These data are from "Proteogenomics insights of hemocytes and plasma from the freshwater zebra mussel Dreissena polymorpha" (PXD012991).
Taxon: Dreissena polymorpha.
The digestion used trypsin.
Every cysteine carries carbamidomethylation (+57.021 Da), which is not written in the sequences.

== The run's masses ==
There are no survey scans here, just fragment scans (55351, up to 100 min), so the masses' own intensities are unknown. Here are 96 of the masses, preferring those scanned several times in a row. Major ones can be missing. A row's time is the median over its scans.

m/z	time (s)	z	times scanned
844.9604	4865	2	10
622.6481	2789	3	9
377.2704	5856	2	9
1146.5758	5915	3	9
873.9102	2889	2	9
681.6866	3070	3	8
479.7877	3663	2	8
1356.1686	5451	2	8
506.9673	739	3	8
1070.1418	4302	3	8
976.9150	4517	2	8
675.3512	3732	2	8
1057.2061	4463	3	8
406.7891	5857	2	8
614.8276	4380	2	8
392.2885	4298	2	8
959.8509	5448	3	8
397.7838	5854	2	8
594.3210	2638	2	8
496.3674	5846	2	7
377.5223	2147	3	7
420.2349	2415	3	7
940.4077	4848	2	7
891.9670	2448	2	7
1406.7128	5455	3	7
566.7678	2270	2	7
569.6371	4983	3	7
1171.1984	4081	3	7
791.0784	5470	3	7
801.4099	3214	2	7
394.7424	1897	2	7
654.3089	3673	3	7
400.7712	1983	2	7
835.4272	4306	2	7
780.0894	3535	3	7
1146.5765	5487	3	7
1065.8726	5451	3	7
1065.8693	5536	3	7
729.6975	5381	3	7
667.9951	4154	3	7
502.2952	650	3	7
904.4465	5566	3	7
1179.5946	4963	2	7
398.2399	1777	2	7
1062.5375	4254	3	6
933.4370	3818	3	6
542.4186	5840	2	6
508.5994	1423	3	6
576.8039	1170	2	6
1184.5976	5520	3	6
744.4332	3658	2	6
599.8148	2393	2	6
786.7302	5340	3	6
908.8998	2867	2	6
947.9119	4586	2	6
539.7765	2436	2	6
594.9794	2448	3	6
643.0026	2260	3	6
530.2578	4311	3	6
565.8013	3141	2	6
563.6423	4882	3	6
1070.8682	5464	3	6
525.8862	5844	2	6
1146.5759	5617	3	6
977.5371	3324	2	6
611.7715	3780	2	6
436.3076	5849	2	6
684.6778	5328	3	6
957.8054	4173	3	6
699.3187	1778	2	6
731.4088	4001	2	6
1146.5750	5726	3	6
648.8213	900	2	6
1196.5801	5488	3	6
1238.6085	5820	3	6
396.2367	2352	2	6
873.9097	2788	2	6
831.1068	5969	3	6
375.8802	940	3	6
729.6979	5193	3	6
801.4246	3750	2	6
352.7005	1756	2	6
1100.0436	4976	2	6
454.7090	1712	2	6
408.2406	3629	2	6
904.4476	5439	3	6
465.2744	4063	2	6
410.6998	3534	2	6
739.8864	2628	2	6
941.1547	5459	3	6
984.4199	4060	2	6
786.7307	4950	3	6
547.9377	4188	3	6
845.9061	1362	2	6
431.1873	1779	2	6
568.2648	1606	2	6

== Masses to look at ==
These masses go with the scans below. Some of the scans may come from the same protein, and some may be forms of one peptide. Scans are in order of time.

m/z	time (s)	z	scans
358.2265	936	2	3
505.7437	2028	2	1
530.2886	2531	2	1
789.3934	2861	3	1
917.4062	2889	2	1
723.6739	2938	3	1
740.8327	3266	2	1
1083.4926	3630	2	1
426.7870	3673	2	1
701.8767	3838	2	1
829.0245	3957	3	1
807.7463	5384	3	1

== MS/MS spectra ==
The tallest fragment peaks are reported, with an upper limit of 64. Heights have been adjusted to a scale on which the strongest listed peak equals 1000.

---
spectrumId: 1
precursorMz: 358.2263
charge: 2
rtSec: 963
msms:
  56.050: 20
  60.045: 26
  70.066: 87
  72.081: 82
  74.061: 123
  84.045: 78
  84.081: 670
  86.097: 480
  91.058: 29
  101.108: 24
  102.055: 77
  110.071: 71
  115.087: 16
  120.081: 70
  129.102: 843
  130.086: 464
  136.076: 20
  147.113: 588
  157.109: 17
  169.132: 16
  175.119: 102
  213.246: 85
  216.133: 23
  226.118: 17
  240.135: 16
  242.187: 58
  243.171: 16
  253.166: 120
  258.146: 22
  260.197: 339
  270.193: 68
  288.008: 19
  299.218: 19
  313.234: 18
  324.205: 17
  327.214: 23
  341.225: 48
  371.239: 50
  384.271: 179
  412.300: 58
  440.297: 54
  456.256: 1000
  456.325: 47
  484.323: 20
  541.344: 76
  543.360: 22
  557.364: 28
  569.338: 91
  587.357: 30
Fragment ions: nothing assigned
Suggested sequence: no reliable match

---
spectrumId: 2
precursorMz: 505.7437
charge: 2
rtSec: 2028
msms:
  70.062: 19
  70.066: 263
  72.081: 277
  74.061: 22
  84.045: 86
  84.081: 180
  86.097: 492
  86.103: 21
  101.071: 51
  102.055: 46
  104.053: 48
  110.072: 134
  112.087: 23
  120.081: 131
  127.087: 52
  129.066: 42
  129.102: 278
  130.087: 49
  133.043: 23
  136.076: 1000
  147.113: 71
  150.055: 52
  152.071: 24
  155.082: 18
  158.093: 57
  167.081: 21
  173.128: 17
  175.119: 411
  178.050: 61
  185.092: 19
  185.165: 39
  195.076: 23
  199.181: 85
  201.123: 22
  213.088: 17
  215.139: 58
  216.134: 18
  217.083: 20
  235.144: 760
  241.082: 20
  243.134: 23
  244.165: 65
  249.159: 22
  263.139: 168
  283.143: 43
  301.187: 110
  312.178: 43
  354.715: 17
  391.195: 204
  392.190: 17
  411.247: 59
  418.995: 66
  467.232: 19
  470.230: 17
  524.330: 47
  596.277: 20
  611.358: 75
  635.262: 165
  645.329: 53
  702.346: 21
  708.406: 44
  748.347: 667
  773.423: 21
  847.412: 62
Fragment ions: y1 +R at 175.119 | y3 +TD at 391.195 | y5 +ED at 635.262 | y6 +L at 748.347 | y7 +V at 847.412 | b2 +YV at 263.139 | y1-NH3 at 158.093 | a2 at 235.144 | internal LE-CO at 215.139 | internal DT at 217.083 | internal LE at 243.134 | immonium V at 72.081 | immonium T at 74.061 | immonium E-H2O at 84.045 | immonium L/I at 86.097 | immonium E at 102.055 | immonium R-NH3 at 112.087 | immonium Y at 136.076
Suggested sequence: YVLEDTDR (confidence 95%)
Source protein: Reticulocalbin-3 (DPMN_033886, A0A9D4M4L9)

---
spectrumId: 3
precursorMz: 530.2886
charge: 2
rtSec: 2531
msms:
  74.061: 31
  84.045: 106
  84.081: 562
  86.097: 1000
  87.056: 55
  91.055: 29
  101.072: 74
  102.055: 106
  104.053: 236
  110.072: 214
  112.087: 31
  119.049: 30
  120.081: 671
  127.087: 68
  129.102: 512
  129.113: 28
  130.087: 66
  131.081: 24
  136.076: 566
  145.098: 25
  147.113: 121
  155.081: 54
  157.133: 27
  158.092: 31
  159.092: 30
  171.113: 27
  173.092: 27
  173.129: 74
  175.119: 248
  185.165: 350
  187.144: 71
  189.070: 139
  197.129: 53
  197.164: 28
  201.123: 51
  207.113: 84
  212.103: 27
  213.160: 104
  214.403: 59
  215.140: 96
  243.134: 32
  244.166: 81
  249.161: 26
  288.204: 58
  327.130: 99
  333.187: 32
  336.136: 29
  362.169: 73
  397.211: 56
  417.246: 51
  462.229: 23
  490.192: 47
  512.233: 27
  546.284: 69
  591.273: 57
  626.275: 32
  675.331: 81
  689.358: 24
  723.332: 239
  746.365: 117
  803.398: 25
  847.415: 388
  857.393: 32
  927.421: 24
Fragment ions: y1 +R at 175.119 | y3 +LE at 417.246 | y4 +E at 546.284 | y5 +E at 675.331 | y6 +A at 746.365 | y7 +T at 847.415 | b2 +VL at 213.160 | y1-NH3 at 158.092 | a2 at 185.165 | immonium T at 74.061 | immonium E-H2O at 84.045 | immonium L/I at 86.097 | immonium E at 102.055 | immonium R-NH3 at 112.087 | immonium R at 129.113
Suggested sequence: VLTAEELER (confidence 99%)
Source protein: Uncharacterized protein (DPMN_055453, A0A9D4CRF1)

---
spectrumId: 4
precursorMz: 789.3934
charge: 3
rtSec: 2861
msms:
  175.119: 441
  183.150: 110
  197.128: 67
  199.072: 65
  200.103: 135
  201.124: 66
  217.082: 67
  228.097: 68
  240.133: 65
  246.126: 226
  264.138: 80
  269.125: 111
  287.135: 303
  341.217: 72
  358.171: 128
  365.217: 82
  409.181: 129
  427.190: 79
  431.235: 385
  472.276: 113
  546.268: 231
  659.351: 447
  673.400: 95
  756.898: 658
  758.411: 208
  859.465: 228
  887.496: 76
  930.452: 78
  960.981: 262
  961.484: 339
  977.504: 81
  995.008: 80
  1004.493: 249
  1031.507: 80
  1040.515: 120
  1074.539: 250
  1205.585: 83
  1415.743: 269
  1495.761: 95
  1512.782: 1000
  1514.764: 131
Fragment ions: y1 +R at 175.119 | y3 +QQ at 431.235 | y4 +D at 546.268 | y5 +L at 659.351 | y6 +V at 758.411 | y7 +T at 859.465 | y9 +TN at 1074.539 | y10 +M at 1205.585 | y12 +PL at 1415.743 | y13 +P at 1512.782 | y13²⁺ at 756.898 | y17²⁺ at 960.981 | y18²⁺ +S at 1004.493 | b3 +SAQ at 287.135 | b4 +A at 358.171 | b9²⁺ at 427.190 | y13-NH3 at 1495.761 | y19-NH3²⁺ at 1031.507 | b3-H2O at 269.125 | internal AQ at 200.103 | internal TV at 201.124 | internal PSSH at 409.181 | y17²⁺ iso1 at 961.484
Suggested sequence: SAQASPSSHPPLMTNTVLDQQR as its M+1 isotope (confidence 99%)
Source protein: MI domain-containing protein (DPMN_009595, A0A9D4S073)

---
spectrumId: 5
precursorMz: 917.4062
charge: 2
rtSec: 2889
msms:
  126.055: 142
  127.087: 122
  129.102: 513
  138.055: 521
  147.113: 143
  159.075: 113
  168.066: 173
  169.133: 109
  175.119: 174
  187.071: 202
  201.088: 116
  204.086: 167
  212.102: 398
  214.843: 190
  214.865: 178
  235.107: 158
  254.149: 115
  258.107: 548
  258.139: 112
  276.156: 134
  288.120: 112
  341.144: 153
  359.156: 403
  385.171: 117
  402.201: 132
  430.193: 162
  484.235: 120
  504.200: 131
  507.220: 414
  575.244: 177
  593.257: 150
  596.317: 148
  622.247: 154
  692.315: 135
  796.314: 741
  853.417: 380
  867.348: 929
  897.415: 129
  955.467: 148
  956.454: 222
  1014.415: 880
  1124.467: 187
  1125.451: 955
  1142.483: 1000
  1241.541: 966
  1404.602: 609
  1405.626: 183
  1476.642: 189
Fragment ions: y1 +K at 147.113 | y2 +E at 276.156 | y4 +CA at 507.220 | y5 +D at 622.247 | y7 +SS at 796.314 | y8 +A at 867.348 | y9 +F at 1014.415 | y10 +Q at 1142.483 | y11 +V at 1241.541 | y12 +Y at 1404.602 | b4 at 359.156 | b5 +A at 430.193 | b6 +Y at 593.257 | b7 +V at 692.315 | y1-H2O at 129.102 | y10-H2O at 1124.467 | y10-NH3 at 1125.451 | b3-H2O at 212.102 | b4-H2O at 341.144 | b6-H2O at 575.244 | a5 at 402.201 | internal TG at 159.075 | internal GE at 187.071 | internal EA at 201.088 | internal AY at 235.107 | internal GEA at 258.107 | internal TGE at 288.120
Suggested sequence: ATGEAYVQFASSDCAEK (confidence 99%)
Source protein: RRM domain-containing protein (DPMN_181870, A0A9D4I4T8)

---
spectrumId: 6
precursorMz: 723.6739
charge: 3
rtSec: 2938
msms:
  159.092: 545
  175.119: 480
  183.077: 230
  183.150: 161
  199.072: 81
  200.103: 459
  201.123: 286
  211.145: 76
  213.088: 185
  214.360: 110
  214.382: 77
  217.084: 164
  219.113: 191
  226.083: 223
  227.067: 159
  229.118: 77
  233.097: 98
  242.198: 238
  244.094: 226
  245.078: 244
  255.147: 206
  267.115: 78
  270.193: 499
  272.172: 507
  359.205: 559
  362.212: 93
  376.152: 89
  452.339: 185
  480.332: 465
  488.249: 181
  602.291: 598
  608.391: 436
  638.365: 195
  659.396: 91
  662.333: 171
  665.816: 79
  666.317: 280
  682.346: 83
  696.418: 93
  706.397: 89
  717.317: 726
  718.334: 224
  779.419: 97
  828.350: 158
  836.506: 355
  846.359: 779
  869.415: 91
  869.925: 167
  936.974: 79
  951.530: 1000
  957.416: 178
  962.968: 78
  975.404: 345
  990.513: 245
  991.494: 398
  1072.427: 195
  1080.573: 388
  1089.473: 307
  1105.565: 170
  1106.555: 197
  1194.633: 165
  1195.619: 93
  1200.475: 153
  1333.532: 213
Fragment ions: y1 +R at 175.119 | y2 +P at 272.172 | y3 +S at 359.205 | y4 +E at 488.249 | y5 +N at 602.291 | y6 +D at 717.317 | y7 +E at 846.359 | y8 +E at 975.404 | y11 +DEN at 1333.532 | b2 +RL at 270.193 | b4 +PL at 480.332 | b5 +Q at 608.391 | b6²⁺ +D at 362.212 | b7 +L at 836.506 | b8 +D at 951.530 | b9 +E at 1080.573 | b11²⁺ +NE at 662.333 | y2-NH3 at 255.147 | y7-H2O at 828.350 | y9-NH3 at 1072.427 | y10-H2O at 1200.475 | b6-NH3 at 706.397 | b12-NH3²⁺ at 718.334 | a2 at 242.198 | a4 at 452.339 | internal LP-CO at 183.150 | internal ES-H2O at 199.072 | internal DL-CO at 201.123 | internal LP at 211.145 | internal ES at 217.084 | internal DE-H2O at 227.067 | internal DL at 229.118 | internal QD at 244.094 | internal DE at 245.078 | internal PLQDLD at 682.346
Suggested sequence: RLPLQDLDENEEDNESPR (confidence 99%)
Source protein: Protein kinase domain-containing protein (DPMN_063150, A0A9D4CB32)

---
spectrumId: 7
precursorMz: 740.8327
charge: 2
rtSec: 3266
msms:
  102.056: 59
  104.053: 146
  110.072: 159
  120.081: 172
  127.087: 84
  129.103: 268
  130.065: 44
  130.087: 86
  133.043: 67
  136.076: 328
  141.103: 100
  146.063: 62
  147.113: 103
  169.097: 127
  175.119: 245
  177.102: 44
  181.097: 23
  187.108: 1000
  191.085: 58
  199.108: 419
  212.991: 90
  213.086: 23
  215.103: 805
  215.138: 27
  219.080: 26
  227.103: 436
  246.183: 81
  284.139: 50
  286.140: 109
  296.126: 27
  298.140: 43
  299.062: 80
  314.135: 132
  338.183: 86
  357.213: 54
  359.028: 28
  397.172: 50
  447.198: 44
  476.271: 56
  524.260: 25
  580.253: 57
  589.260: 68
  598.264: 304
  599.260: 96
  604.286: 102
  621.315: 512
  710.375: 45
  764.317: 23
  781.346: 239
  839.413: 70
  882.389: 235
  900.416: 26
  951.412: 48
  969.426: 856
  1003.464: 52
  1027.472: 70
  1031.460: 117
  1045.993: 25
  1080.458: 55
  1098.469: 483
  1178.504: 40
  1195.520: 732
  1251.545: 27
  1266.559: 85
Fragment ions: y1 +R at 175.119 | y2 +Y at 338.183 | y3 +W at 524.260 | y4 +P at 621.315 | y5 +C at 781.346 | y6 +T at 882.389 | y7 +S at 969.426 | y8 +E at 1098.469 | y9 +P at 1195.520 | y9²⁺ at 598.264 | y10 +A at 1266.559 | b2 +DV at 215.103 | b3 +A at 286.140 | y4-NH3 at 604.286 | y5-NH3 at 764.317 | y7-H2O at 951.412 | y8-H2O at 1080.458 | y9-NH3 at 1178.504 | y9-H2O²⁺ at 589.260 | a2 at 187.108 | internal AP-CO at 141.103 | internal AP at 169.097 | internal PE-CO at 199.108 | internal PE at 227.103 | internal PW at 284.139 | internal PES-H2O at 296.126 | internal APE at 298.140 | internal PES at 314.135 | immonium E at 102.056 | immonium C(cam) at 133.043 | immonium Y at 136.076
Suggested sequence: DVAPESTCPWYR (confidence 99%)
Source protein: Tr-type G domain-containing protein (DPMN_181602, A0A9D4DE13)

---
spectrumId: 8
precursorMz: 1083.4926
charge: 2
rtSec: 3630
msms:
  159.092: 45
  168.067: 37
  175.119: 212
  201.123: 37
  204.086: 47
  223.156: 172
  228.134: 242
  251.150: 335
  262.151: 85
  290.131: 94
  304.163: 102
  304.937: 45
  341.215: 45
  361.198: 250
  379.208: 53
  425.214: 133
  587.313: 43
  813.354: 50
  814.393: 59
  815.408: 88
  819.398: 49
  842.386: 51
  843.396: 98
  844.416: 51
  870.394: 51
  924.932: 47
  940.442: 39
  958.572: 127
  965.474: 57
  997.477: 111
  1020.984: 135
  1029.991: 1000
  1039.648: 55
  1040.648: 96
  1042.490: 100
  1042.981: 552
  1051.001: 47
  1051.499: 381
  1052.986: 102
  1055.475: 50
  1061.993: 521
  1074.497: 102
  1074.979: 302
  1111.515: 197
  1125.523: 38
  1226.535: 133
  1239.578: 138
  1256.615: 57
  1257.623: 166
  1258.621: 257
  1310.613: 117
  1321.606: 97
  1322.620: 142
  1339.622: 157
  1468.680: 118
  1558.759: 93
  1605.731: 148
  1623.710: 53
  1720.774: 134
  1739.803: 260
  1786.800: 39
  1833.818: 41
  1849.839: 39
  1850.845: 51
Fragment ions: y1 +R at 175.119 | y3 +SY at 425.214 | y6 +SWD at 813.354 | y8 +AL at 997.477 | y10 +GG at 1111.515 | y11 +D at 1226.535 | y12 +L at 1339.622 | y13 +E at 1468.680 | y14 +H at 1605.731 | y15 +D at 1720.774 | y16²⁺ +K at 924.932 | b7 at 940.442 | b8 +D at 1055.475 | y12-H2O at 1321.606 | y12-NH3 at 1322.620 | a2 at 290.131 | precursor-H2O²⁺ at 1074.497 | precursor-NH3²⁺ at 1074.979 | immonium W at 159.092
Suggested sequence: MWKDHELDGGALSWDSYR (confidence 99%)
Source protein: Reticulocalbin-3 (DPMN_033886, A0A9D4M4L9)

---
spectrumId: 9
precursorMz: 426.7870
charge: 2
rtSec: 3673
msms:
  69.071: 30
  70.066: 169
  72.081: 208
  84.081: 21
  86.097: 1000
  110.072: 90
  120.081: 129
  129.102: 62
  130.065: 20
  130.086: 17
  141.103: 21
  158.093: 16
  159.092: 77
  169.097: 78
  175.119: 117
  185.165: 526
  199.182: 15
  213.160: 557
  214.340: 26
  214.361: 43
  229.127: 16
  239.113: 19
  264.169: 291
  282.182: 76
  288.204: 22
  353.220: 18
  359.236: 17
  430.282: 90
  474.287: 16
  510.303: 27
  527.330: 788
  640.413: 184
Fragment ions: y1 +R at 175.119 | y3 +LA at 359.236 | y4 +A at 430.282 | y5 +P at 527.330 | y5²⁺ at 264.169 | y6 +I at 640.413 | b2 +LV at 213.160 | y1-NH3 at 158.093 | y2-NH3 at 229.127 | y5-NH3 at 510.303 | a2 at 185.165 | internal PA-CO at 141.103 | internal PA at 169.097 | internal IPA at 282.182 | internal PALA at 353.220 | immonium P at 70.066 | immonium V at 72.081 | immonium L/I at 86.097
Suggested sequence: LVIPALAR (confidence 99%)
Source protein: Uncharacterized protein (DPMN_055453, A0A9D4CRF1)

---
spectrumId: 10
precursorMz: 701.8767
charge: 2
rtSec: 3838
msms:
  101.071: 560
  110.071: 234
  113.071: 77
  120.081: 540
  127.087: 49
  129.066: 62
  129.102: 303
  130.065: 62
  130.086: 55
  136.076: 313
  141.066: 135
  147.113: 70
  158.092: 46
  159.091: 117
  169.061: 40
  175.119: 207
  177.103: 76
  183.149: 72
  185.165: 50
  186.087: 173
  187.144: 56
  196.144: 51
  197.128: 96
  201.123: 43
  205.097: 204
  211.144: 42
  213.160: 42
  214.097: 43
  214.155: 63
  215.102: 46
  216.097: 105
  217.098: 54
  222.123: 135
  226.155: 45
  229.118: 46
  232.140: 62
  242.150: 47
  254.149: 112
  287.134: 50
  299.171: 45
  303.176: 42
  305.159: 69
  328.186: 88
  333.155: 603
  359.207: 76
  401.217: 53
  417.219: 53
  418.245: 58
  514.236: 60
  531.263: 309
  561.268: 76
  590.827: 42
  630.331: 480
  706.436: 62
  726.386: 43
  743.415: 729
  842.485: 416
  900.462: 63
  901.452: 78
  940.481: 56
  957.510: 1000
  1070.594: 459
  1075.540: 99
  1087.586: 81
Fragment ions: y1 +R at 175.119 | y2 +G at 232.140 | y3 +A at 303.176 | y4 +N at 417.219 | y5 +N at 531.263 | y6 +V at 630.331 | y7 +L at 743.415 | y8 +V at 842.485 | y9 +D at 957.510 | y10 +I at 1070.594 | b2 +FG at 205.097 | b3 +Q at 333.155 | b5 +ID at 561.268 | y1-NH3 at 158.092 | y5-NH3 at 514.236 | y7-NH3 at 726.386 | y9-NH3 at 940.481 | y11-H2O²⁺ at 590.827 | a2 at 177.103 | a3 at 305.159 | internal AG at 129.066 | internal VL-CO at 185.165 | internal GQ at 186.087 | internal ID-CO at 201.123 | internal VL at 213.160 | internal QI-CO at 214.155 | internal DV at 215.102 | internal ID at 229.118 | internal QI at 242.150 | internal GQI at 299.171 | internal IDV at 328.186 | immonium Q at 101.071 | immonium F at 120.081
Suggested sequence: FGQIDVLVNNAGR (confidence 99%)
Source protein: Dehydrogenase/reductase SDR family member 7 (DPMN_101897, A0A9D4LLX1)

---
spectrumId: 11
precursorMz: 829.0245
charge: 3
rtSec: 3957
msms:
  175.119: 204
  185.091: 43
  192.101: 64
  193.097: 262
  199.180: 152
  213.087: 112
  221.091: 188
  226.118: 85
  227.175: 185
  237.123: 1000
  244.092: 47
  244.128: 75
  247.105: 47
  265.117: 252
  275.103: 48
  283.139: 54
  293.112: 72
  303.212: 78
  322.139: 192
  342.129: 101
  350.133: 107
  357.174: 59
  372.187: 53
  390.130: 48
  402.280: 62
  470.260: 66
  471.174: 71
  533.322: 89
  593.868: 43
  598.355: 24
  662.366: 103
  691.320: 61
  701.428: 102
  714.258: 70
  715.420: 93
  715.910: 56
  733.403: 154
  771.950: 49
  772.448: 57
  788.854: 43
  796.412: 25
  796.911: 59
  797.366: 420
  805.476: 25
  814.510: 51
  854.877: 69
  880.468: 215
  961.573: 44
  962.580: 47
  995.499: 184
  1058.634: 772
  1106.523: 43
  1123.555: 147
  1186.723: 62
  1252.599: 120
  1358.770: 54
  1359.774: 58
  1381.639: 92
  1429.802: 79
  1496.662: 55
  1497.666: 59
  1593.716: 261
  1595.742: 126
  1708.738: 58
Fragment ions: y1 +R at 175.119 | y2 +K at 303.212 | y3 +V at 402.280 | y4 +M at 533.322 | y5 +E at 662.366 | y6 +A at 733.403 | y7 +F at 880.468 | y8 +D at 995.499 | y9 +Q at 1123.555 | y10 +E at 1252.599 | y11 +E at 1381.639 | y11²⁺ at 691.320 | y12 +D at 1496.662 | y13 +P at 1593.716 | y13²⁺ at 797.366 | y14 +D at 1708.738 | y14²⁺ at 854.877 | b2 +TY at 265.117 | b3 +G at 322.139 | y9-NH3 at 1106.523 | y13-NH3²⁺ at 788.854 | b2-H2O at 247.105 | a2 at 237.123 | internal DP-CO at 185.091 | internal YG-CO at 193.097 | internal DP at 213.087 | internal YG at 221.091 | internal QD at 244.092 | internal YE-H2O at 275.103 | internal YE at 293.112 | internal PDE at 342.129 | internal GYE at 350.133 | internal PDEE at 471.174 | internal PDEEQD at 714.258 | y12 iso1 at 1497.666
Suggested sequence: TYGYEYDPDEEQDFAEMVKR (confidence 99%)
Source protein: Reticulocalbin-3 (DPMN_033886, A0A9D4M4L9)
Probable co-eluting peptide: ILAGDKPFITAQILR, 2+, precursor 828.50. Ions: b2 at 227.175 | b5 at 470.260 | b6 at 598.355 | y6 at 701.428 | y7 at 814.510 | y9 at 1058.634 | y10 at 1186.723 | y12 at 1358.770

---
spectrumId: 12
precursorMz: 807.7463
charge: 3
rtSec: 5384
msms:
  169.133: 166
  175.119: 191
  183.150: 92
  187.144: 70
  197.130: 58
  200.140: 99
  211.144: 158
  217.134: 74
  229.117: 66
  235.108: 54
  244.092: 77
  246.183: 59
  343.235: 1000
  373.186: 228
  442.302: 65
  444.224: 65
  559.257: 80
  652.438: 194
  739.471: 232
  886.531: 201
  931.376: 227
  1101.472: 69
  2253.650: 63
Fragment ions: y2 +VK at 246.183 | y3 +P at 343.235 | y4 +V at 442.302 | y6 +PL at 652.438 | y7 +S at 739.471 | y8 +F at 886.531 | b10 at 1101.472 | internal VP-CO at 169.133 | internal LP-CO at 183.150 | internal VP at 197.130 | internal LP at 211.144 | internal FS at 235.108 | internal QD at 244.092 | internal PFQ at 373.186 | internal PFQA at 444.224
Suggested sequence: GLPFQADEQDVADFFSPLVPVK as its M+2 isotope (confidence 90%)
Source protein: RRM domain-containing protein (DPMN_181870, A0A9D4I4T8)

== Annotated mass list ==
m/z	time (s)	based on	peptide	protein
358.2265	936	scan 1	unknown	-
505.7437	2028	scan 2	YVLEDTDR	Reticulocalbin-3 (A0A9D4M4L9)
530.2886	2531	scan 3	VLTAEELER	Uncharacterized protein (A0A9D4CRF1)
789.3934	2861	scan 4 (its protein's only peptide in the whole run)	SAQASPSSHPPLMTNTVLDQQR as its M+1 isotope	MI domain-containing protein (A0A9D4S073) (rests on one peptide)
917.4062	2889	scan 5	ATGEAYVQFASSDCAEK	RRM domain-containing protein (A0A9D4I4T8)
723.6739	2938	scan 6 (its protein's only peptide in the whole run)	RLPLQDLDENEEDNESPR	Protein kinase domain-containing protein (A0A9D4CB32) (rests on one peptide)
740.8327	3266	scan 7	DVAPESTCPWYR	Tr-type G domain-containing protein (A0A9D4DE13)
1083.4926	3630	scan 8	MWKDHELDGGALSWDSYR	Reticulocalbin-3 (A0A9D4M4L9)
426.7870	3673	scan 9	LVIPALAR	Uncharacterized protein (A0A9D4CRF1)
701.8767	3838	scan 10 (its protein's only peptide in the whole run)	FGQIDVLVNNAGR	Dehydrogenase/reductase SDR family member 7 (A0A9D4LLX1) (rests on one peptide)
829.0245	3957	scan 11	TYGYEYDPDEEQDFAEMVKR	Reticulocalbin-3 (A0A9D4M4L9)
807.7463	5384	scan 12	GLPFQADEQDVADFFSPLVPVK as its M+2 isotope	RRM domain-containing protein (A0A9D4I4T8)

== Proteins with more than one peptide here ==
- Scans 2, 8 and 11: 3 peptides of Reticulocalbin-3 (DPMN_033886, A0A9D4M4L9). These scans cover residues 107-132 and 135-154 of its 313 residues.
- Scans 3 and 9: 2 peptides of Uncharacterized protein (DPMN_055453, A0A9D4CRF1). These scans cover residues 139-147 and 514-521 of its 821 residues.
- Scans 5 and 12: 2 peptides of RRM domain-containing protein (DPMN_181870, A0A9D4I4T8). These scans cover residues 34-50 and 217-238 of its 358 residues.